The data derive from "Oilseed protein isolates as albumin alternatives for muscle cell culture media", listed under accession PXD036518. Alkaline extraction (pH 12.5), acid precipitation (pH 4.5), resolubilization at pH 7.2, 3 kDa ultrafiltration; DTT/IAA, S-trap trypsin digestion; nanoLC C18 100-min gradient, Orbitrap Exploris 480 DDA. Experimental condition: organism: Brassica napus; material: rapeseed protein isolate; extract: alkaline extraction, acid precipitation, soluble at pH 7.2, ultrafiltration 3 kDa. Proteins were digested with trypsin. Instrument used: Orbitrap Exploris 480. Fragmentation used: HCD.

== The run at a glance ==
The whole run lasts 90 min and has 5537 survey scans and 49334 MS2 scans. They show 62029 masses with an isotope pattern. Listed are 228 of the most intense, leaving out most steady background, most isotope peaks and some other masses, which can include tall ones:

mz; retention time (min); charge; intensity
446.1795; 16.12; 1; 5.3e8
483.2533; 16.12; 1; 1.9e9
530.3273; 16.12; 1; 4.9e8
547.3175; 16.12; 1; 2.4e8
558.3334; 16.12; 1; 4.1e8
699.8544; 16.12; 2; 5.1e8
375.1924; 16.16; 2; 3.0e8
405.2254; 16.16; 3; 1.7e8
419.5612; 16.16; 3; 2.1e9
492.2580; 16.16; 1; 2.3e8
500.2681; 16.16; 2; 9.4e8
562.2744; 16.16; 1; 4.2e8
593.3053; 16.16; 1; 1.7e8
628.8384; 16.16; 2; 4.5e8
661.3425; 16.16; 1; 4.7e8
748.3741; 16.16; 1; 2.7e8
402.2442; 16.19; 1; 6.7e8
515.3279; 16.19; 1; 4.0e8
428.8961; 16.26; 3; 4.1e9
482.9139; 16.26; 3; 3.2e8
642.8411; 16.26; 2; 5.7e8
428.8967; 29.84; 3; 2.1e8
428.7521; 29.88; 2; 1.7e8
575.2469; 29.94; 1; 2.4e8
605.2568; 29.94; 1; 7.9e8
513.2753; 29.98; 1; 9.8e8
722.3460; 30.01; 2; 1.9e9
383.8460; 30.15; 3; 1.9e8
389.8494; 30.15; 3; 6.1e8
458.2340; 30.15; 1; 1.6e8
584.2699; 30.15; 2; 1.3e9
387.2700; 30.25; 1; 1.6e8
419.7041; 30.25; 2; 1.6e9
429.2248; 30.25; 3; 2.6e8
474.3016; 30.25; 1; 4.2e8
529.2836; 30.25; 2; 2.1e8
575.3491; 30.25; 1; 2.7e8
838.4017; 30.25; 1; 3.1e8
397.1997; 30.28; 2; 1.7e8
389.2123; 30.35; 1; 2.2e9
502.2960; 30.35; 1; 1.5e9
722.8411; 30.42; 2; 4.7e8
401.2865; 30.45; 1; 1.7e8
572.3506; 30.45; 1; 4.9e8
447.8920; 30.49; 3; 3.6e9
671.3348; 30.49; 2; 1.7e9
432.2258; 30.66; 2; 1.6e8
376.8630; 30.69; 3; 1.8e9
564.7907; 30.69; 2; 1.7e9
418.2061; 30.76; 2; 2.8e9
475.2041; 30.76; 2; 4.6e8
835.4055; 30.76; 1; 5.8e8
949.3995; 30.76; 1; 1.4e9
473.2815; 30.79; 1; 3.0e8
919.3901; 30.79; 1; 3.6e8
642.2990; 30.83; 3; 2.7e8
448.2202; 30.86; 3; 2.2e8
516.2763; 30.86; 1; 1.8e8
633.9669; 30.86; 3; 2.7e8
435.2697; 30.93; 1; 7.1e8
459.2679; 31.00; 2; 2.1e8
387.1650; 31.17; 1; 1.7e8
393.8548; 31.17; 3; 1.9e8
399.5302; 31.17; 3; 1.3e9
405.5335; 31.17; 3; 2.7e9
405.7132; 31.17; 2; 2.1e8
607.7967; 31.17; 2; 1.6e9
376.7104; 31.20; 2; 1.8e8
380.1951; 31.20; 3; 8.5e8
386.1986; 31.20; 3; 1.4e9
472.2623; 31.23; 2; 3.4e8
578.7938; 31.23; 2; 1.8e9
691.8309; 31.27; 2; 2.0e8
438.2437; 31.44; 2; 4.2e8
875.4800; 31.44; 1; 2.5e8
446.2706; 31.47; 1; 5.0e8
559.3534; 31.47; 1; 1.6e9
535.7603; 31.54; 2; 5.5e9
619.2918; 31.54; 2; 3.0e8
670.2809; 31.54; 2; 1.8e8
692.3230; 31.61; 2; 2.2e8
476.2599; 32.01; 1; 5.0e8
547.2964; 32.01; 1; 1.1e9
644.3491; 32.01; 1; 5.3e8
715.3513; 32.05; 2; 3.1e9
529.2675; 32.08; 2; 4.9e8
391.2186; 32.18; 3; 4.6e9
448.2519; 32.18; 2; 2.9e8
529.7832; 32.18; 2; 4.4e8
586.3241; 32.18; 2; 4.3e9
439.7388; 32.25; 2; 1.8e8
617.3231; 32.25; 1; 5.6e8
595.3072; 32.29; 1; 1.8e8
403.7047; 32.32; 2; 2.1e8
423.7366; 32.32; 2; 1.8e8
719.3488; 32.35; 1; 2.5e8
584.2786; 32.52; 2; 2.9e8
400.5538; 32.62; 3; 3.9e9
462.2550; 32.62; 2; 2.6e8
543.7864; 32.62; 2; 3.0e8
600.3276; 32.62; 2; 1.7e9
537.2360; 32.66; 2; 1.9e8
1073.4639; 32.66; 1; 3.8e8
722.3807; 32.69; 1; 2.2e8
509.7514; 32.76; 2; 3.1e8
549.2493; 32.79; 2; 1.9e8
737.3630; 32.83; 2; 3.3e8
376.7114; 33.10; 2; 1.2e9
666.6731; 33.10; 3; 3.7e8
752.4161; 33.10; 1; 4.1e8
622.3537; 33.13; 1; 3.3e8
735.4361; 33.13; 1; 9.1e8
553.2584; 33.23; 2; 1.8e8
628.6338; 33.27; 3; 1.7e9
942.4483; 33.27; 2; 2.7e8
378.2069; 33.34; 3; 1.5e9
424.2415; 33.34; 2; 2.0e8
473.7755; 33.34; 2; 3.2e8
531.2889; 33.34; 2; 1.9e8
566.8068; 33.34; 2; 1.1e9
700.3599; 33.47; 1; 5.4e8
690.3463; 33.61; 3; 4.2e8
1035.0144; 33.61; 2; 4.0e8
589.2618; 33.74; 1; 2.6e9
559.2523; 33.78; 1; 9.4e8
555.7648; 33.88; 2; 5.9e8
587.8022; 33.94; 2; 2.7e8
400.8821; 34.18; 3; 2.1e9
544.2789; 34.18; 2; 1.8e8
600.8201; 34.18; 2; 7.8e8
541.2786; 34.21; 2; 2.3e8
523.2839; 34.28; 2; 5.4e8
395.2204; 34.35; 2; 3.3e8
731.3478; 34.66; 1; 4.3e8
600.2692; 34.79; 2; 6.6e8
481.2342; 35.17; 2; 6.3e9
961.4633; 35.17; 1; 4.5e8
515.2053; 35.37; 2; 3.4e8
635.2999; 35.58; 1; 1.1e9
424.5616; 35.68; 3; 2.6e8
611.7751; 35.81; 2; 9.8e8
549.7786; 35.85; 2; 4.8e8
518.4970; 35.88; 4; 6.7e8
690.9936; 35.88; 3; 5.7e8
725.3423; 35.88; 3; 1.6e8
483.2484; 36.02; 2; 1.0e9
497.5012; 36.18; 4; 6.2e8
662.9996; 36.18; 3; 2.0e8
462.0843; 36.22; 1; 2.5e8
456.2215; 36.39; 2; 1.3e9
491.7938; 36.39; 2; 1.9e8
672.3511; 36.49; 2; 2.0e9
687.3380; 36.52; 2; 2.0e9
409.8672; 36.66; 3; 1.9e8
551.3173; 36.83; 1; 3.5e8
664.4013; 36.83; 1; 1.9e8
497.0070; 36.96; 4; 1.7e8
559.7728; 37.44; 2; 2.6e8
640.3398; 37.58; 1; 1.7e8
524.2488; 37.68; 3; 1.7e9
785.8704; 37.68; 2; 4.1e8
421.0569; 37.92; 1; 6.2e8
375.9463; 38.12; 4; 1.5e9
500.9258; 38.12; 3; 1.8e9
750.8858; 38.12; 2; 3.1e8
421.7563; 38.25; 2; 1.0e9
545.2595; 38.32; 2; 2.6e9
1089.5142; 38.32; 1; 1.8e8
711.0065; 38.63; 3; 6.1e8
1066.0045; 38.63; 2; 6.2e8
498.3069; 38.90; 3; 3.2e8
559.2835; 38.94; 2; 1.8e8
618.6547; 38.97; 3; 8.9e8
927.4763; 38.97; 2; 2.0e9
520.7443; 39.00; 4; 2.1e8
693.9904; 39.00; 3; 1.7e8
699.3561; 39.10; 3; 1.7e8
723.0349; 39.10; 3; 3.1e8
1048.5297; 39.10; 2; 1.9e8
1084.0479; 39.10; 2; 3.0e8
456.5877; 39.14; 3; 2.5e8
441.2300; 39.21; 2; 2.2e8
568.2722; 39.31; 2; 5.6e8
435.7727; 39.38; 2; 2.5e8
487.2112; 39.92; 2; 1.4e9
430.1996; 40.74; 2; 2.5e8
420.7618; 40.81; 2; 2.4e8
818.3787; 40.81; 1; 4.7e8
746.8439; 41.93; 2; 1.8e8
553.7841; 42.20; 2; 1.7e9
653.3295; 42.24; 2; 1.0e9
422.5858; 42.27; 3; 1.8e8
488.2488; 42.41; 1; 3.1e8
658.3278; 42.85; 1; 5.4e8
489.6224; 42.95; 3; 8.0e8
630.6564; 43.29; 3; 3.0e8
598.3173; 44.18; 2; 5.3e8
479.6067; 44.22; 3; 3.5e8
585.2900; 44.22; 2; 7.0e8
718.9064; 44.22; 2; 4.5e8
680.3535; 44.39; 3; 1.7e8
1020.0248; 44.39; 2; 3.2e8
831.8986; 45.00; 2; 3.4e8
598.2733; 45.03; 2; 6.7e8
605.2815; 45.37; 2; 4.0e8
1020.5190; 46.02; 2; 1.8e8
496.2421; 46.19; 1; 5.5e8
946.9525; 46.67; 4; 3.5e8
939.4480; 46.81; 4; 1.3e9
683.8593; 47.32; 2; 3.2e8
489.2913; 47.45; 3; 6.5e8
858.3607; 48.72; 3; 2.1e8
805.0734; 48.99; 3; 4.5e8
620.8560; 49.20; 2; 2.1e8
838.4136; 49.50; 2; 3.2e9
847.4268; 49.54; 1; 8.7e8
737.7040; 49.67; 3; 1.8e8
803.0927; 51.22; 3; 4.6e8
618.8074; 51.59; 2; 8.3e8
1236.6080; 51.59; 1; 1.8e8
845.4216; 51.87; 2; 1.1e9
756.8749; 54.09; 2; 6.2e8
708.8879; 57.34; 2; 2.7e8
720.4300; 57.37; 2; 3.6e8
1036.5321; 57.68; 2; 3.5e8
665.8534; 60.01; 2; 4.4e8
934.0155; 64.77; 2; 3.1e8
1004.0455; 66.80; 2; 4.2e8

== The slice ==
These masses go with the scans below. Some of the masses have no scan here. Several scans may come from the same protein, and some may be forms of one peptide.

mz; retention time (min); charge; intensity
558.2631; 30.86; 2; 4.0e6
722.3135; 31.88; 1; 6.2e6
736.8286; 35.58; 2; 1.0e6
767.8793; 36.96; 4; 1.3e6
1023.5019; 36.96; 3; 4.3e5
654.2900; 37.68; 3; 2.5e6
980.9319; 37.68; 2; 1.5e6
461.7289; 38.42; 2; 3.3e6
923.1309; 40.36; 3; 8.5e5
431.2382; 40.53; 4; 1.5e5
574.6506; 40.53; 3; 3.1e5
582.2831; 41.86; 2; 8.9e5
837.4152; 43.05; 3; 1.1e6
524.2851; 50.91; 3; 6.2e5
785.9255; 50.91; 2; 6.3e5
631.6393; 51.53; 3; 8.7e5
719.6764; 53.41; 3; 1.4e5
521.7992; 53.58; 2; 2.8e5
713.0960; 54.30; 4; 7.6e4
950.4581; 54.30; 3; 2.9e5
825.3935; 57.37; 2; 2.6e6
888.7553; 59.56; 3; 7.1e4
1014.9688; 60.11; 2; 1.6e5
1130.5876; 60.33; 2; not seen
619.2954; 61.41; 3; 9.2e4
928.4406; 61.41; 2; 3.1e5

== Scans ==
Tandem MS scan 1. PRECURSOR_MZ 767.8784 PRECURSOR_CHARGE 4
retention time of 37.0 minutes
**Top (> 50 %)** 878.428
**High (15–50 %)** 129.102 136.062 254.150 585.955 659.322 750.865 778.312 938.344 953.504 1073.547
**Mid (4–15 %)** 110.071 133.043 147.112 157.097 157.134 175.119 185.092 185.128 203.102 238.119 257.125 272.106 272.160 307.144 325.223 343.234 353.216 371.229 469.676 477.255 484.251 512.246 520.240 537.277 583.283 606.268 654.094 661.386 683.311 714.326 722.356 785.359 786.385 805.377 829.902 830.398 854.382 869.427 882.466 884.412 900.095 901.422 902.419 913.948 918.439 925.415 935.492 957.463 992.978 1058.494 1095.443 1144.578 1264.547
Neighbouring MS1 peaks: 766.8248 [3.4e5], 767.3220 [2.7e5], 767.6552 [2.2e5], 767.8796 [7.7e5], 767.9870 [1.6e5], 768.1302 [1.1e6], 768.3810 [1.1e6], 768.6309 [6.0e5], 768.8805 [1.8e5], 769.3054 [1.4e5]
Leading candidate: LASVPSGGGGVAMASAPSAGGGGGAAPAEDKKEEK, probability 0.99
Matched peaks: 129.102 y(1)-H2O, 147.112 y(1), 157.097 int GV, 157.134 a(2), 185.092 int PS, 185.128 b(2), 203.102 y(3)^2, 254.150 b(3)-H2O, 257.125 int GGAA, 272.160 b(3), 343.234 a(4), 353.216 b(4)-H2O, 371.229 b(4), 537.277 y(9)^2, 585.955 y(19)^3, 661.386 y(5), 722.356 y(15)^2, 750.865 y(16)^2, 786.385 y(17)^2, 829.902 y(18)^2, 830.398 y(18)^2 M+1, 869.427 y(19)-H2O^2, 878.428 y(19)^2, 882.466 b(11), 900.095 y(31)^3, 913.948 y(20)^2, 935.492 b(12)-H2O, 953.504 b(12), 957.463 y(21)^2, 992.978 y(22)^2, 1058.494 y(23)^2, 1073.547 y(9), 1144.578 y(10)

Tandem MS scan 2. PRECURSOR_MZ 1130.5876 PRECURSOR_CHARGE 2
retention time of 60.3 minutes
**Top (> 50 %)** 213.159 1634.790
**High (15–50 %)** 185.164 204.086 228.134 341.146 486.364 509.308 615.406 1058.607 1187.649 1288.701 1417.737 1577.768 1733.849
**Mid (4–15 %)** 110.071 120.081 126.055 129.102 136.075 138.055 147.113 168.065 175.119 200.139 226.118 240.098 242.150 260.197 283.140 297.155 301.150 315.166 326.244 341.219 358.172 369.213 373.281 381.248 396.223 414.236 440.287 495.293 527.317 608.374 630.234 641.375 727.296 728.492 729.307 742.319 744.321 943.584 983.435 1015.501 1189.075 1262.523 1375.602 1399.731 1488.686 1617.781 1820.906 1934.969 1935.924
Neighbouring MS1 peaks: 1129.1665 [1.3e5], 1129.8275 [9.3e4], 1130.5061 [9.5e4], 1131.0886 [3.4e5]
Leading candidate: VILNSVGC[Carbamidomethyl]ETEDSQIELLLK, probability 0.99
Matched peaks: 129.102 y(1)-H2O, 147.113 y(1), 185.164 a(2), 200.139 int LN-CO, 213.159 b(2), 228.134 int LN, 242.150 int QI, 260.197 y(2), 283.140 int NSV-H2O, 297.155 int LNS-H2O, 301.150 int NSV, 315.166 int LNS, 326.244 b(3), 341.219 int ILN, 358.172 int NSVG, 373.281 y(3), 414.236 int LNSV, 440.287 b(4), 486.364 y(4), 509.308 b(5)-H2O, 527.317 b(5), 608.374 b(6)-H2O, 615.406 y(5), 728.492 y(6), 943.584 y(8), 1015.501 y(18)-H2O^2, 1058.607 y(9), 1187.649 y(10), 1288.701 y(11), 1399.731 y(12)-H2O, 1417.737 y(12), 1577.768 y(13), 1617.781 y(14)-NH3, 1634.790 y(14), 1733.849 y(15), 1820.906 y(16)

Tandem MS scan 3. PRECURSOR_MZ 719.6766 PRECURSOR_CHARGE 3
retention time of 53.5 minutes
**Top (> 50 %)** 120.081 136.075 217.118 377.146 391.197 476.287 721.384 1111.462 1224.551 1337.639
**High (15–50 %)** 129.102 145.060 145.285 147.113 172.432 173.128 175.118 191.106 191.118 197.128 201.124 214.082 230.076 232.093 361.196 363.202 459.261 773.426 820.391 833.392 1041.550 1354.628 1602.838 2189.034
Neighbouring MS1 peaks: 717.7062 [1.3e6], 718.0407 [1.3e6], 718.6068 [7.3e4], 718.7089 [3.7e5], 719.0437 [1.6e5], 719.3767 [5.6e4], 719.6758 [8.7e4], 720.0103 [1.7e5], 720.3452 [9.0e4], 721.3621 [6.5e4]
Leading candidate: SGSLFDNVLIC[Carbamidomethyl]DDPDYAKK, probability 0.90
Matched peaks: 120.081 imm. F, 129.102 y(1)-H2O, 136.075 imm. Y, 145.060 b(2), 147.113 y(1), 173.128 int SL-CO, 201.124 int SL, 214.082 b(3)-H2O, 230.076 int DN, 232.093 b(3), 361.196 y(6)^2, 363.202 int YAK, 377.146 int FDN, 721.384 y(6), 820.391 b(8), 833.392 y(14)^2, 1111.462 y(9), 1224.551 y(10), 1337.639 y(11)

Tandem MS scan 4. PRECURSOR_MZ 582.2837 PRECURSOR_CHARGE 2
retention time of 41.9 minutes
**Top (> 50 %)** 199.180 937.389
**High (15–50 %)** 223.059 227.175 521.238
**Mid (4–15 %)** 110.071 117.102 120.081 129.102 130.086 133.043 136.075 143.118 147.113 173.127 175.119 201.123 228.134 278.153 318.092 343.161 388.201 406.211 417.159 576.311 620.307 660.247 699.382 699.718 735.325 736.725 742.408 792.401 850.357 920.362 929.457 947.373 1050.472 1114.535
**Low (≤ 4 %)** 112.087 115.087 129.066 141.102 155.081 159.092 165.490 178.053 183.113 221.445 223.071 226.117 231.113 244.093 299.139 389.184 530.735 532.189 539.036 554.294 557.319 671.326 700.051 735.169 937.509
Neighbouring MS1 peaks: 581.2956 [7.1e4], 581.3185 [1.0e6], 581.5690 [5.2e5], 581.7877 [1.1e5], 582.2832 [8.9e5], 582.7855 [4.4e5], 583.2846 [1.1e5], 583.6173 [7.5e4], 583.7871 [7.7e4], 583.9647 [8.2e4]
Leading candidate: LLSDDVDQMK, probability 0.99
Matched peaks: 129.102 y(1)-H2O, 130.086 y(1)-NH3, 147.113 y(1), 173.127 int LS-CO, 183.113 int LS-H2O, 199.180 a(2), 201.123 int LS, 227.175 b(2), 244.093 int DQ, 278.153 y(2), 318.092 int SDD, 343.161 int VDQ, 388.201 y(3)-H2O, 389.184 y(3)-NH3, 406.211 y(3), 417.159 int SDDV, 521.238 y(4), 620.307 y(5), 735.325 y(6), 850.357 y(7), 920.362 y(8)-NH3, 937.389 y(8), 1050.472 y(9)

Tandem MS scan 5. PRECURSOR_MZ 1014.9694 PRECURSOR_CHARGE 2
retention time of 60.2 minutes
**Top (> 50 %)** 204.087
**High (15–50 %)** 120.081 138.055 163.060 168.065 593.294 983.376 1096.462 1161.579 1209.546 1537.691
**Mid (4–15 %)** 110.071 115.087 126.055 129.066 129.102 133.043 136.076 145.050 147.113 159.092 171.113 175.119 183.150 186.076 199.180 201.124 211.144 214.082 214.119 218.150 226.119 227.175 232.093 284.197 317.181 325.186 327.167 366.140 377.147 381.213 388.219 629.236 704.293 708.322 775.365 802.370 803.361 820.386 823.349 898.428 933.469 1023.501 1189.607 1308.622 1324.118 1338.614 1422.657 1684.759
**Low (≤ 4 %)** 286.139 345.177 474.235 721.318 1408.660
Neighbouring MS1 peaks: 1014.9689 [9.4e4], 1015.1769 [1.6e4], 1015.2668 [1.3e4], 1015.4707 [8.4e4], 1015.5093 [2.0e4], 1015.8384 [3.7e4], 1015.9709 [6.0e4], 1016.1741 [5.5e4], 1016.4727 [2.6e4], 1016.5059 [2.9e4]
Compared with scan 3, this peptide measures about 128.08 Da lighter. Recurring here: that scan's b(3), b(8) and y(1). Shifted by that mass: that scan's y(6) to 593.294 (y(5) here), y(9) to 983.376 (y(8) here), y(10) to 1096.462 (y(9) here), y(11) to 1209.546 (y(10) here).
Leading candidate: SGSLFDNVLIC[Carbamidomethyl]DDPDYAK, probability 0.90
Matched peaks: 120.081 imm. F, 129.102 y(1)-H2O, 133.043 imm. C(cam), 136.076 imm. Y, 147.113 y(1), 199.180 int LI-CO, 201.124 y(2)-NH3, 214.082 b(3)-H2O, 214.119 int NV, 218.150 y(2), 227.175 int LI, 232.093 b(3), 317.181 a(4), 327.167 b(4)-H2O, 345.177 b(4), 377.147 int FDN, 381.213 y(3), 474.235 b(5)-H2O, 593.294 y(5), 704.293 b(7)-NH3, 708.322 y(6), 721.318 b(7), 802.370 b(8)-H2O, 803.361 b(8)-NH3, 820.386 b(8), 823.349 y(7), 933.469 b(9), 983.376 y(8), 1096.462 y(9), 1209.546 y(10), 1308.622 y(11), 1422.657 y(12), 1537.691 y(13), 1684.759 y(14)

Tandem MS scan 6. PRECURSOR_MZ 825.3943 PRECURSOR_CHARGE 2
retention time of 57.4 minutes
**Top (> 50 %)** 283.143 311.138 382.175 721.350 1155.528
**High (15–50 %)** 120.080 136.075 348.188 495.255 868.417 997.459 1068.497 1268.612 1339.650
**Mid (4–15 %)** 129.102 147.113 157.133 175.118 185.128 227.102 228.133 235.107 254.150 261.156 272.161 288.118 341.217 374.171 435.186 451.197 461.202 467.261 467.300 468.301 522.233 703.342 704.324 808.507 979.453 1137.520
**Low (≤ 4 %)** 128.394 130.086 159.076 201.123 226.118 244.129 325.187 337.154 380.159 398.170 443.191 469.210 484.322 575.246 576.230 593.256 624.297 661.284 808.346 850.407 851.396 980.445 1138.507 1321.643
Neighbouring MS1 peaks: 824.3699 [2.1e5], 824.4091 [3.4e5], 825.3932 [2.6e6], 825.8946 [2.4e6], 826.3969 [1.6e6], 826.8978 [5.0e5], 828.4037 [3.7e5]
Leading candidate: FYAISAEFPEFSNK, probability 0.99
Matched peaks: 120.080 imm. F, 129.102 y(1)-H2O, 130.086 y(1)-NH3, 136.075 imm. Y, 147.113 y(1), 157.133 int AI-CO, 159.076 int SA, 185.128 int AI, 201.123 int IS, 227.102 int PE, 235.107 int YA, 244.129 y(2)-NH3, 254.150 int AIS-H2O, 261.156 y(2), 272.161 int AIS, 283.143 a(2), 288.118 int SAE, 311.138 b(2), 348.188 y(3), 374.171 int EFP, 382.175 b(3), 435.186 int SAEF, 461.202 int PEFS, 467.261 a(4), 495.255 b(4), 575.246 int PEFSN, 624.297 y(5), 703.342 y(6)-H2O, 704.324 y(6)-NH3, 721.350 y(6), 850.407 y(7)-H2O, 851.396 y(7)-NH3, 868.417 y(7), 979.453 y(8)-H2O, 997.459 y(8), 1068.497 y(9), 1137.520 b(10)-H2O, 1138.507 y(10)-NH3, 1155.528 b(10), 1268.612 y(11), 1321.643 y(12)-H2O, 1339.650 y(12)

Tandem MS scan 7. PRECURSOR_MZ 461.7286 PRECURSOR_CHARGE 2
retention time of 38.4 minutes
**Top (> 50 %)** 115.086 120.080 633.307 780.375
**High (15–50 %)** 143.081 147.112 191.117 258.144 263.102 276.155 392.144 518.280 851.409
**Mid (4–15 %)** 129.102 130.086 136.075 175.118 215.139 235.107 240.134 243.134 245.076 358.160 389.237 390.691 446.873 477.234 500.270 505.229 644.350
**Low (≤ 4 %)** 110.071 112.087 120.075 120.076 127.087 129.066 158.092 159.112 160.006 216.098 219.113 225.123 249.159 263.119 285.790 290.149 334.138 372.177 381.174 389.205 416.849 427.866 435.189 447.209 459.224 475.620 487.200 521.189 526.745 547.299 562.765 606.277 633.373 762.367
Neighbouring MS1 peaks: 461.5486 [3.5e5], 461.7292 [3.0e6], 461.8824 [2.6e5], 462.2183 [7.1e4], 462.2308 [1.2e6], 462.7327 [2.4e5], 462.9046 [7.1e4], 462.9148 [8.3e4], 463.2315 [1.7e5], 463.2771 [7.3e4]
Leading candidate: AAFDEIEK, probability 0.99
Matched peaks: 115.086 a(2), 120.080 imm. F, 129.102 y(1)-H2O, 130.086 y(1)-NH3, 143.081 b(2), 147.112 y(1), 191.117 int AF-CO, 215.139 int EI-CO, 219.113 int AF, 225.123 int EI-H2O, 235.107 int FD-CO, 243.134 int EI, 245.076 int DE, 258.144 y(2)-H2O, 263.102 int FD, 276.155 y(2), 290.149 b(3), 334.138 int AFD, 358.160 int DEI, 372.177 int EIE, 389.237 y(3), 390.691 y(6)^2, 392.144 int FDE, 487.200 int DEIE, 500.270 y(4)-H2O, 505.229 int FDEI, 518.280 y(4), 633.307 y(5), 762.367 y(6)-H2O, 780.375 y(6), 851.409 y(7)

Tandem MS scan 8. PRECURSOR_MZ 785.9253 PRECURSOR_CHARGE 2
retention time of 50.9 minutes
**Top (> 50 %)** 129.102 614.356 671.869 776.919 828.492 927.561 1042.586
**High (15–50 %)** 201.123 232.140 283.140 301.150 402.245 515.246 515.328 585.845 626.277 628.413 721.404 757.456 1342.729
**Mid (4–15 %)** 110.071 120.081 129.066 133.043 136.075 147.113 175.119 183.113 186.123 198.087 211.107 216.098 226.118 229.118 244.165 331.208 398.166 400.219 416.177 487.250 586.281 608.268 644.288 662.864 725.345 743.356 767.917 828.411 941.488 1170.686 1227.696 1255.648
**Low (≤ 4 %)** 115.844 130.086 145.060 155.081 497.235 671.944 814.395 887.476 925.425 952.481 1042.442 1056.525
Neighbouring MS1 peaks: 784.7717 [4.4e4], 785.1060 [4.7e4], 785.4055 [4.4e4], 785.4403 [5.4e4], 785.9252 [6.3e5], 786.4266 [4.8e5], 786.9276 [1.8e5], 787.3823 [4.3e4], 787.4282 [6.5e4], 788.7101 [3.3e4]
Leading candidate: EVN[Deamidated]GKDVAELIAVGR, probability 0.99
Matched peaks: 175.119 y(1), 186.123 int GK, 201.123 a(2), 211.107 b(2)-H2O, 229.118 b(2), 232.140 y(2), 301.150 int N[Deamidated]GK, 331.208 y(3), 400.219 int VN[Deamidated]GK, 402.245 y(4), 416.177 int N[Deamidated]GKD, 515.328 y(5), 585.845 y(11)^2, 614.356 y(12)^2, 626.277 b(6)-H2O, 628.413 y(6), 644.288 b(6), 662.864 y(13)-H2O^2, 671.869 y(13)^2, 721.404 y(14)^2, 725.345 b(7)-H2O, 743.356 b(7), 757.456 y(7), 776.919 prec-H2O^2, 814.395 b(8), 828.492 y(8), 925.425 b(9)-H2O, 927.561 y(9), 1042.586 y(10), 1056.525 b(10), 1170.686 y(11), 1227.696 y(12), 1342.729 y(13)

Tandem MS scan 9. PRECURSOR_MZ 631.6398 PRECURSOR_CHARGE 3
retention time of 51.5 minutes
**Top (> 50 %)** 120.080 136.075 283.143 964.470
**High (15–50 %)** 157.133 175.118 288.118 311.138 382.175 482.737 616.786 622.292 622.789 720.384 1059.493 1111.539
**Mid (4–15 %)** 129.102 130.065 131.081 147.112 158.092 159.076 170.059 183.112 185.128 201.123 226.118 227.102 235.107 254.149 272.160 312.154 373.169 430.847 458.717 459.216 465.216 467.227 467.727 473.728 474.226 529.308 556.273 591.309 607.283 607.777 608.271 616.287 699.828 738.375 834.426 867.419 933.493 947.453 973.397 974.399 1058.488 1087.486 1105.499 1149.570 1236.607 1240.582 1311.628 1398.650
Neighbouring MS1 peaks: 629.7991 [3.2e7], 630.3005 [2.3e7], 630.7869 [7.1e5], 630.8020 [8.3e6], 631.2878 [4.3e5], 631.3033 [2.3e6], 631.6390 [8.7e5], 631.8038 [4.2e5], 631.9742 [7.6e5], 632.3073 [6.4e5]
Compared with scan 6, this peptide measures about 243.12 Da heavier. The peaks in common include scan 6's b(2), b(3) and y(1). Moved by the same mass: that scan's y(3) to 591.309 (y(5) here), y(5) to 867.419 (y(7) here), y(6) to 964.470 (y(8) here), y(7) to 1111.539 (y(9) here), y(8) to 1240.582 (y(10) here).
Leading candidate: FYAISAEFPEFSNKDK, probability 0.99
Matched peaks: 120.080 imm. F, 129.102 y(1)-H2O, 131.081 int SA-CO, 136.075 imm. Y, 147.112 y(1), 157.133 int AI-CO, 159.076 int SA, 183.112 int IS-H2O, 185.128 int AI, 201.123 int IS, 227.102 int PE, 235.107 int YA, 254.149 int AIS-H2O, 272.160 int AIS, 283.143 a(2), 288.118 int SAE, 311.138 b(2), 382.175 b(3), 474.226 y(8)-NH3^2, 482.737 y(8)^2, 556.273 y(9)^2, 591.309 y(5), 699.828 y(12)^2, 738.375 y(6), 867.419 y(7), 947.453 y(8)-NH3, 964.470 y(8), 1111.539 y(9), 1240.582 y(10), 1311.628 y(11), 1398.650 y(12)

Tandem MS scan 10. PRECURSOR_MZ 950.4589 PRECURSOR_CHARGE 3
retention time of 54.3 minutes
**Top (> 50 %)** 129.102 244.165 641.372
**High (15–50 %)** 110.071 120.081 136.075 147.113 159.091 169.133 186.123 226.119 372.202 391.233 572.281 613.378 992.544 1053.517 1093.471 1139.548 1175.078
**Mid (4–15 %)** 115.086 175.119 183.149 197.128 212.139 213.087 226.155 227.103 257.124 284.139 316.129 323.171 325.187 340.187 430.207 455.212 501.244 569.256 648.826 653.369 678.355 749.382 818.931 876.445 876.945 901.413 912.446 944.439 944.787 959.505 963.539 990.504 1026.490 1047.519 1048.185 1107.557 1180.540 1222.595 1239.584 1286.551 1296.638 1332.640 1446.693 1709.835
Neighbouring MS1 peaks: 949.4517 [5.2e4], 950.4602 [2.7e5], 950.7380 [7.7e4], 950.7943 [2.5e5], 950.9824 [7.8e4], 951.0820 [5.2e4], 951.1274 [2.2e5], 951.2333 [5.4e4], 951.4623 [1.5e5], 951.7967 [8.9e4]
Leading candidate: GKWEAPEIDNPDFKDDPELYVFPK, probability 0.99
Matched peaks: 120.081 imm. F, 129.102 y(1)-H2O, 136.075 imm. Y, 147.113 y(1), 159.091 imm. W, 186.123 b(2), 213.087 int PD, 226.155 y(2)-H2O, 227.103 int PE, 244.165 y(2), 316.129 int WE, 340.187 int PEI, 372.202 b(3), 391.233 y(3), 455.212 int PEID, 501.244 b(4), 569.256 int PEIDN, 572.281 b(5), 653.369 y(5), 749.382 y(12)^2, 912.446 y(15)^2, 944.787 prec-NH3^3, 992.544 y(8), 1026.490 b(9), 1139.548 y(19)^2, 1175.078 y(20)^2, 1180.540 b(20)^2, 1222.595 y(10), 1239.584 y(21)^2, 1332.640 y(22)^2, 1709.835 y(14)

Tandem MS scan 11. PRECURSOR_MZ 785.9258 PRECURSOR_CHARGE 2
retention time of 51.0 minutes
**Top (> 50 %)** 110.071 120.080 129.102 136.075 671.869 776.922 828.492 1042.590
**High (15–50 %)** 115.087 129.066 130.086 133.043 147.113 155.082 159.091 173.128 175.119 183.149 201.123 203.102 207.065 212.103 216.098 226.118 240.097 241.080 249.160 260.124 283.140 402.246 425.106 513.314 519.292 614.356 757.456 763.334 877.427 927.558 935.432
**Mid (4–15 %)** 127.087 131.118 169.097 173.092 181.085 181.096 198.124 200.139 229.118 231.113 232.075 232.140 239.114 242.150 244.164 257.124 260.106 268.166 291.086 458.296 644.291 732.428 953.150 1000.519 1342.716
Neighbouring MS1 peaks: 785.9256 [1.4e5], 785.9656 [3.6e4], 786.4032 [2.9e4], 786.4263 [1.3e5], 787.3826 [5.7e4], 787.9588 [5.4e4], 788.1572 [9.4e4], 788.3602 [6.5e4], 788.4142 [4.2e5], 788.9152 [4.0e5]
The same precursor as scan 8 and at about the same time. Recurring here: scan 8's y(2), y(4), y(7), y(8), y(9), y(10), y(12)^2 and y(13)^2.
Leading candidate: EVN[Deamidated]GKDVAELIAVGR, probability 0.90
Matched peaks: 175.119 y(1), 201.123 a(2), 229.118 b(2), 232.140 y(2), 402.246 y(4), 614.356 y(12)^2, 644.291 b(6), 671.869 y(13)^2, 757.456 y(7), 776.922 prec-H2O^2, 828.492 y(8), 927.558 y(9), 1042.590 y(10)

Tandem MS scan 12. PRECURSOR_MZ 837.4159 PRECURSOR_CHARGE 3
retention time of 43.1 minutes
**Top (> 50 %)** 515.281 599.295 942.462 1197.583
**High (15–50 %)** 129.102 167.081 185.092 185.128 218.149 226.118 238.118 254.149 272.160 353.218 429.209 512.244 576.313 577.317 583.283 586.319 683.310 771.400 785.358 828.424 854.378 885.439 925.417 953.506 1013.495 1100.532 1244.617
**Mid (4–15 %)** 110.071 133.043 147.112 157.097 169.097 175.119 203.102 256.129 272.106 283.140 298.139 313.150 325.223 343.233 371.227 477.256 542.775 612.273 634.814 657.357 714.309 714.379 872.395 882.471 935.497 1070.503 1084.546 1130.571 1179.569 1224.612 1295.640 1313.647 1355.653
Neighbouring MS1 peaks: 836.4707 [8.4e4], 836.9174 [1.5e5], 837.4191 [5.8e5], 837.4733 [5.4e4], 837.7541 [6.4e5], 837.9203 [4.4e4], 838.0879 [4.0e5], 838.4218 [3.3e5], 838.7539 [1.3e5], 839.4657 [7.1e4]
Leading candidate: LASVPSGGGGVAMASAPSAGGGGGAAPAEAK, probability 0.99
Matched peaks: 129.102 y(1)-H2O, 147.112 y(1), 157.097 int GV, 167.081 int PS-H2O, 169.097 int AP, 185.092 int PS, 185.128 b(2), 218.149 y(2), 238.118 int SAP-H2O, 254.149 b(3)-H2O, 256.129 int SAP, 272.160 b(3), 298.139 int PAE, 313.150 int PSAG, 343.233 a(4), 353.218 b(4)-H2O, 371.227 b(4), 515.281 y(5), 586.319 y(6), 599.295 y(15)^2, 634.814 y(16)^2, 657.357 y(7), 714.379 y(8), 771.400 y(9), 828.424 y(10), 882.471 b(11), 885.439 y(11), 935.497 b(12)-H2O, 942.462 y(12), 953.506 b(12), 1013.495 y(13), 1070.503 y(27)^2, 1084.546 b(13), 1100.532 y(14), 1179.569 y(15)-H2O, 1197.583 y(15), 1224.612 b(15)-H2O, 1295.640 b(16)-H2O, 1313.647 b(16), 1355.653 y(17)

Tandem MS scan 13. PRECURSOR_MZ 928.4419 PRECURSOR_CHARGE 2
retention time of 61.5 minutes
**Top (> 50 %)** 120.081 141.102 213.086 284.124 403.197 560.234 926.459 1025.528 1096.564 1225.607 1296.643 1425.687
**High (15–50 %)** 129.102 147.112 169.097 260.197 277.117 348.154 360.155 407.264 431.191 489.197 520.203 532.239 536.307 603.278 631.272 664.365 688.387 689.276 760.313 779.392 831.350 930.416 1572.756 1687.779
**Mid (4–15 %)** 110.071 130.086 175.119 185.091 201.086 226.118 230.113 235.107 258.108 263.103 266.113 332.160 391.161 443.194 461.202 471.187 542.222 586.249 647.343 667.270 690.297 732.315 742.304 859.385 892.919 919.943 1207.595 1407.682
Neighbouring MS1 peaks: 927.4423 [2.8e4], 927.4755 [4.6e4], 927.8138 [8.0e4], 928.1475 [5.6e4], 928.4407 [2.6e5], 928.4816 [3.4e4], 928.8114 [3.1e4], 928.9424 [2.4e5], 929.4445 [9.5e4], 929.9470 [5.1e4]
Leading candidate: APDFEAEAVFDQEFIK, probability 0.99
Matched peaks: 120.081 imm. F, 129.102 y(1)-H2O, 130.086 y(1)-NH3, 141.102 a(2), 147.112 y(1), 169.097 b(2), 185.091 int PD-CO, 201.086 int EA, 213.086 int PD, 230.113 int QE-CO, 235.107 int DF-CO, 258.108 int QE, 260.197 y(2), 263.103 int DF, 266.113 b(3)-H2O, 277.117 int FE, 284.124 b(3), 348.154 int FEA, 360.155 int PDF, 391.161 int FDQ, 403.197 a(4), 407.264 y(3), 431.191 b(4), 489.197 int PDFE, 520.203 int FDQE, 532.239 a(5), 536.307 y(4), 542.222 b(5)-H2O, 560.234 b(5), 603.278 a(6), 631.272 b(6), 647.343 y(5)-NH3, 664.365 y(5), 689.276 int PDFEAE, 732.315 a(7), 742.304 b(7)-H2O, 760.313 b(7), 779.392 y(6), 831.350 b(8), 892.919 y(15)^2, 926.459 y(7), 930.416 b(9), 1025.528 y(8), 1096.564 y(9), 1207.595 y(10)-H2O, 1225.607 y(10), 1296.643 y(11), 1407.682 y(12)-H2O, 1425.687 y(12), 1572.756 y(13), 1687.779 y(14)

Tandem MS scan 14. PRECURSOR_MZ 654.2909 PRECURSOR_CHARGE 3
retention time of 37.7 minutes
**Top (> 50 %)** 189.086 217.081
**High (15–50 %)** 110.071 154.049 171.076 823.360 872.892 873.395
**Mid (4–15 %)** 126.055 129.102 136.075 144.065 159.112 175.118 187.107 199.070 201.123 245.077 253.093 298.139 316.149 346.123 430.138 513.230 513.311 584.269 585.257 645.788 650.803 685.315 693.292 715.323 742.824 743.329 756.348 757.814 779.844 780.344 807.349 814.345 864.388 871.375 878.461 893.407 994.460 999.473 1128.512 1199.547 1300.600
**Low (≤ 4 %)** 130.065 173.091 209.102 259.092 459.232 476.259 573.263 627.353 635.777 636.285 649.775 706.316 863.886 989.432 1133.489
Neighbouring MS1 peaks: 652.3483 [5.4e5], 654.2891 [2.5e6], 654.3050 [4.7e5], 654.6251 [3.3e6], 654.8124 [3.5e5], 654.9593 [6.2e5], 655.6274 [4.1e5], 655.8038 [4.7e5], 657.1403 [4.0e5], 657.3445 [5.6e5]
Leading candidate: SEVSEETAEKDATAHDEL, probability 0.99
Matched peaks: 110.071 imm. H, 159.112 int VS-CO, 173.091 int TA, 187.107 int VS, 189.086 a(2), 199.070 b(2)-H2O, 209.102 int AH, 217.081 b(2), 245.077 int DE, 253.093 int HD, 259.092 int EE, 298.139 b(3)-H2O, 316.149 b(3), 346.123 int SEE, 513.230 y(4), 584.269 y(5), 650.803 y(12)^2, 685.315 y(6), 706.316 y(13)-H2O^2, 715.323 y(13)^2, 756.348 y(7), 779.844 y(14)^2, 780.344 y(14)^2 M+1, 823.360 y(15)^2, 863.886 y(16)-H2O^2, 864.388 y(16)-NH3^2, 871.375 y(8), 872.892 y(16)^2, 873.395 y(16)^2 M+1, 999.473 y(9), 1128.512 y(10), 1199.547 y(11), 1300.600 y(12)

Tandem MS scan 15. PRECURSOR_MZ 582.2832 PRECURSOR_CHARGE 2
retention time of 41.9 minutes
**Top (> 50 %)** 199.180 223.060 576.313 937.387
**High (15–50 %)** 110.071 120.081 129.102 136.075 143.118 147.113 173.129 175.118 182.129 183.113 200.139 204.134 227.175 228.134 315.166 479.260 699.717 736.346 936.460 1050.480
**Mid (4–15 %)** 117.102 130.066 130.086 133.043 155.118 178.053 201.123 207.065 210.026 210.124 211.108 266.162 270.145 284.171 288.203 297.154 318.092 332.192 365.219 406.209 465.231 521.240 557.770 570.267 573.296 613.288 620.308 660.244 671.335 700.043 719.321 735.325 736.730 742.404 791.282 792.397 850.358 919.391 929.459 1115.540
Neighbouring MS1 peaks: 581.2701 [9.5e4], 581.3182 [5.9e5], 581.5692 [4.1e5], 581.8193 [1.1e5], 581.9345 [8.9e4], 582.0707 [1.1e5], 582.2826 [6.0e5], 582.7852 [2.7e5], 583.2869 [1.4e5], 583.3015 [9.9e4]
Same precursor as scan 4 and at about the same time. The peaks in common include scan 4's y(1), y(3), y(4), y(5), y(6), y(7), y(8) and y(9).
Leading candidate: LLSDDVDQMK, probability 0.99
Matched peaks: 129.102 y(1)-H2O, 130.086 y(1)-NH3, 147.113 y(1), 199.180 a(2), 227.175 b(2), 318.092 int SDD, 406.209 y(3), 521.240 y(4), 620.308 y(5), 735.325 y(6), 850.358 y(7), 919.391 y(8)-H2O, 937.387 y(8), 1050.480 y(9)

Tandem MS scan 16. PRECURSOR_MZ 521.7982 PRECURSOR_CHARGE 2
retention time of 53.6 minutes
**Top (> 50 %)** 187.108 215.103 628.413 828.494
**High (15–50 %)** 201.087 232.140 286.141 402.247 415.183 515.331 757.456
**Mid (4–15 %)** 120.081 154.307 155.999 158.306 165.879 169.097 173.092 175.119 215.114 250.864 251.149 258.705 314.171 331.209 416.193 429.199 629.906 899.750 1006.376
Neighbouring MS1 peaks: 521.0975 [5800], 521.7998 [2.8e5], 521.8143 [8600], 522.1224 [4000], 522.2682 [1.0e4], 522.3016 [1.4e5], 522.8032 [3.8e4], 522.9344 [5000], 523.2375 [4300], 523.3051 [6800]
Compared with scan 8, the neutral mass is about 528.25 Da lighter. The peaks in common include that scan's y(1), y(2), y(3), y(4), y(5), y(6), y(7) and y(8). Shifted by that mass: scan 8's b(7) to 215.103 (b(2) here), b(8) to 286.141 (b(3) here).
Leading candidate: DVAELIAVGR, probability 0.99
Matched peaks: 173.092 int AE-CO, 175.119 y(1), 187.108 a(2), 201.087 int AE, 215.103 b(2), 215.114 y(2)-NH3, 232.140 y(2), 286.141 b(3), 314.171 int AEL, 331.209 y(3), 402.247 y(4), 415.183 b(4), 515.331 y(5), 628.413 y(6), 757.456 y(7), 828.494 y(8)

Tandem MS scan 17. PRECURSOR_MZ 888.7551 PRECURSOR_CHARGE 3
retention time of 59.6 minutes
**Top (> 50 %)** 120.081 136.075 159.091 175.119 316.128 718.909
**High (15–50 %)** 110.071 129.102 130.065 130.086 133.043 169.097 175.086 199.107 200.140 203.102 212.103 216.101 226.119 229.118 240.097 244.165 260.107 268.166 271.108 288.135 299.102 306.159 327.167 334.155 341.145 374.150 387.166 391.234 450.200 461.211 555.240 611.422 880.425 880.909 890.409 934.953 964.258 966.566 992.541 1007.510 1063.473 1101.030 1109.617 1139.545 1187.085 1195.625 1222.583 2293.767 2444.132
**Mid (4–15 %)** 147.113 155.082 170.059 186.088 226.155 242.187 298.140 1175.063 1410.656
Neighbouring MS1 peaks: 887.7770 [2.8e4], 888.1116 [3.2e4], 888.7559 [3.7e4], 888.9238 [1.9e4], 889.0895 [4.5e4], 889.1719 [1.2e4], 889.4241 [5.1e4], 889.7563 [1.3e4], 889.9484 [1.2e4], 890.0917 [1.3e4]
Relative to scan 10, this peptide measures about 185.11 Da lighter. The peaks in common include scan 10's y(1), y(2), y(3), y(8), y(19)^2 and y(20)^2. Shifted by that mass: that scan's b(4) to 316.128 (b(2) here), b(5) to 387.166 (b(3) here).
Leading candidate: WEAPEIDNPDFKDDPELYVFPK, probability 0.90
Matched peaks: 120.081 imm. F, 129.102 y(1)-H2O, 130.086 y(1)-NH3, 136.075 imm. Y, 147.113 y(1), 159.091 imm. W, 226.155 y(2)-H2O, 244.165 y(2), 288.135 a(2), 298.140 int EAP, 316.128 b(2), 387.166 b(3), 391.234 y(3), 992.541 y(8), 1139.545 y(19)^2, 1175.063 y(20)^2

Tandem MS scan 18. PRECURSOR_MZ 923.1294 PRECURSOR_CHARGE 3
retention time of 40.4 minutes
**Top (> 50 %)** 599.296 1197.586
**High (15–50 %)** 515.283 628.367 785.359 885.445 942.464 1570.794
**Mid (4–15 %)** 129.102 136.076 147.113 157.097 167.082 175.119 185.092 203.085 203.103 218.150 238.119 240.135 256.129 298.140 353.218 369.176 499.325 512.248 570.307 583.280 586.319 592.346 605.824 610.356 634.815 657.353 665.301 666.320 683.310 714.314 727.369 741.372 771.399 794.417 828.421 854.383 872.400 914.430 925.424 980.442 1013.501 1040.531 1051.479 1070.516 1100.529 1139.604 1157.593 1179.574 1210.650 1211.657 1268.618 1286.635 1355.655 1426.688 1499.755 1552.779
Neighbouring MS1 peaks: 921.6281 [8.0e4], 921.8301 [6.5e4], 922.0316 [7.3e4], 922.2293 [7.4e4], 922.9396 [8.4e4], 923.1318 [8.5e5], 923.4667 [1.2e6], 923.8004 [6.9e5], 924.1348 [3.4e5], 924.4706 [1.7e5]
Against scan 12, this peptide measures about 257.14 Da heavier. The peaks in common include scan 12's y(12), y(13), y(14), y(15), y(15)^2, y(16)^2, y(17) and y(27)^2. Shifted by that mass: that scan's b(4) to 628.367 (b(6) here), b(11) to 1139.604 (b(13) here), b(12) to 1210.650 (b(14) here), b(16) to 1570.794 (b(18) here).
Leading candidate: EKLASVPSGGGGVAMASAPSAGGGGGAAPAEAK, probability 0.99
Matched peaks: 129.102 y(1)-H2O, 147.113 y(1), 157.097 int GV, 167.082 int PS-H2O, 185.092 int PS, 203.085 int AM, 218.150 y(2), 238.119 int SAP-H2O, 240.135 b(2)-H2O, 256.129 int SAP, 298.140 int PAE, 353.218 b(3)-H2O, 369.176 int APAE, 515.283 y(5), 570.307 b(13)^2, 586.319 y(6), 599.296 y(15)^2, 605.824 b(14)^2, 610.356 b(6)-H2O, 628.367 b(6), 634.815 y(16)^2, 657.353 y(7), 741.372 b(17)-H2O^2, 771.399 y(9), 828.421 y(10), 885.445 y(11), 942.464 y(12), 1013.501 y(13), 1040.531 b(12), 1070.516 y(27)^2, 1100.529 y(14), 1139.604 b(13), 1179.574 y(15)-H2O, 1197.586 y(15), 1210.650 b(14), 1211.657 b(14) M+1, 1268.618 y(16), 1355.655 y(17), 1426.688 y(18), 1499.755 b(17), 1552.779 b(18)-H2O, 1570.794 b(18)
Likely interfering peptide: SEDQVESYIKPSSYGR [z=2] - 175.119 y(1), 666.320 y(6), 794.417 y(7), 1157.593 y(10), 1286.635 y(11)

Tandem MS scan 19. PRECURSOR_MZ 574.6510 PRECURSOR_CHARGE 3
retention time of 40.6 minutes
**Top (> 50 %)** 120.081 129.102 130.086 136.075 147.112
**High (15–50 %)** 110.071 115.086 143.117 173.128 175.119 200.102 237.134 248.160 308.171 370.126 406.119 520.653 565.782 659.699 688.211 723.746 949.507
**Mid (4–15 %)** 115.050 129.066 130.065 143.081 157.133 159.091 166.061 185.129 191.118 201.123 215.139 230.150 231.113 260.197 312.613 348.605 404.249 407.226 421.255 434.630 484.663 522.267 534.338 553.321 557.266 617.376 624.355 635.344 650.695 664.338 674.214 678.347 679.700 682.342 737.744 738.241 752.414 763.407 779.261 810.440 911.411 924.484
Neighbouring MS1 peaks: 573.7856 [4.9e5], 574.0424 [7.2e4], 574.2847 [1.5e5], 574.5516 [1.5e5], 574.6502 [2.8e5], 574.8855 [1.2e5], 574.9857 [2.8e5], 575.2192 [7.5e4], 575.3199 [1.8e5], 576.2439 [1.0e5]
Leading candidate: VHAILTYNDANHLIK, probability 0.99
Matched peaks: 110.071 imm. H, 129.102 y(1)-H2O, 130.086 y(1)-NH3, 136.075 imm. Y, 147.112 y(1), 237.134 b(2), 260.197 y(2), 308.171 b(3), 421.255 b(4), 534.338 b(5), 617.376 b(6)-H2O, 810.440 y(7), 924.484 y(8)

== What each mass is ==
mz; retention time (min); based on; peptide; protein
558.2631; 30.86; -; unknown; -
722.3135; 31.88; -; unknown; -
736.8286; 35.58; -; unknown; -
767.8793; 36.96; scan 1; LASVPSGGGGVAMASAPSAGGGGGAAPAEDKKEEK; a variant or close relative of BnaA04g15980D protein (A0A078GVP7)
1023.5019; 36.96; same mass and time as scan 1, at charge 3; LASVPSGGGGVAMASAPSAGGGGGAAPAEDKKEEK; a variant or close relative of BnaA04g15980D protein (A0A078GVP7)
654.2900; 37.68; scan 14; SEVSEETAEKDATAHDEL; a variant or close relative of small monomeric GTPase (A0A816KF65)
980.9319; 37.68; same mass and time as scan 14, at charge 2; SEVSEETAEKDATAHDEL; a variant or close relative of small monomeric GTPase (A0A816KF65)
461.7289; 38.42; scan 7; AAFDEIEK; small monomeric GTPase (A0A816KF65)
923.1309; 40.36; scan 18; EKLASVPSGGGGVAMASAPSAGGGGGAAPAEAK; BnaA04g15980D protein (A0A078GVP7)
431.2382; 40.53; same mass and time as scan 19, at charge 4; VHAILTYNDANHLIK; small monomeric GTPase (A0A816KF65)
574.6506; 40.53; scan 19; VHAILTYNDANHLIK; small monomeric GTPase (A0A816KF65)
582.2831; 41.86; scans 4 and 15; LLSDDVDQMK; a variant or close relative of small monomeric GTPase (A0A816KF65)
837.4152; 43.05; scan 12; LASVPSGGGGVAMASAPSAGGGGGAAPAEAK; BnaA04g15980D protein (A0A078GVP7)
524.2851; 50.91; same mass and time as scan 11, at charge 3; EVN[Deamidated]GKDVAELIAVGR; BnaA04g15980D protein (A0A078GVP7)
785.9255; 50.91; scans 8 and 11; EVN[Deamidated]GKDVAELIAVGR; BnaA04g15980D protein (A0A078GVP7)
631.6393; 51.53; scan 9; FYAISAEFPEFSNKDK; small monomeric GTPase (A0A816KF65)
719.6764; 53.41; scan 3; SGSLFDNVLIC[Carbamidomethyl]DDPDYAKK; small monomeric GTPase (A0A816KF65)
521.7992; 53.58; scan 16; DVAELIAVGR; BnaA04g15980D protein (A0A078GVP7)
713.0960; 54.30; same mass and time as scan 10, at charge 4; GKWEAPEIDNPDFKDDPELYVFPK; small monomeric GTPase (A0A816KF65)
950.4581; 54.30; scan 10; GKWEAPEIDNPDFKDDPELYVFPK; small monomeric GTPase (A0A816KF65)
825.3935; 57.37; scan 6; FYAISAEFPEFSNK; small monomeric GTPase (A0A816KF65)
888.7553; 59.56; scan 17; WEAPEIDNPDFKDDPELYVFPK; small monomeric GTPase (A0A816KF65)
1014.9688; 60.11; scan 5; SGSLFDNVLIC[Carbamidomethyl]DDPDYAK; small monomeric GTPase (A0A816KF65)
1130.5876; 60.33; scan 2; VILNSVGC[Carbamidomethyl]ETEDSQIELLLK; BnaA04g15980D protein (A0A078GVP7)
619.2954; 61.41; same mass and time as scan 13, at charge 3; APDFEAEAVFDQEFIK; thioredoxin-dependent peroxiredoxin (A0A817BQ72)
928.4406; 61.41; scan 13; APDFEAEAVFDQEFIK; thioredoxin-dependent peroxiredoxin (A0A817BQ72)

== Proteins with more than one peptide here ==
- Scans 1, 2, 8, 11, 12, 16 and 18: 6 peptides of BnaA04g15980D protein (BnaA04g15980D, A0A078GVP7) or of its close relatives.
- Scans 3, 4, 5, 6, 7, 9, 10, 14, 15, 17 and 19: 10 peptides of small monomeric GTPase (DARMORV10_C05P07200.1, A0A816KF65) or of its close relatives.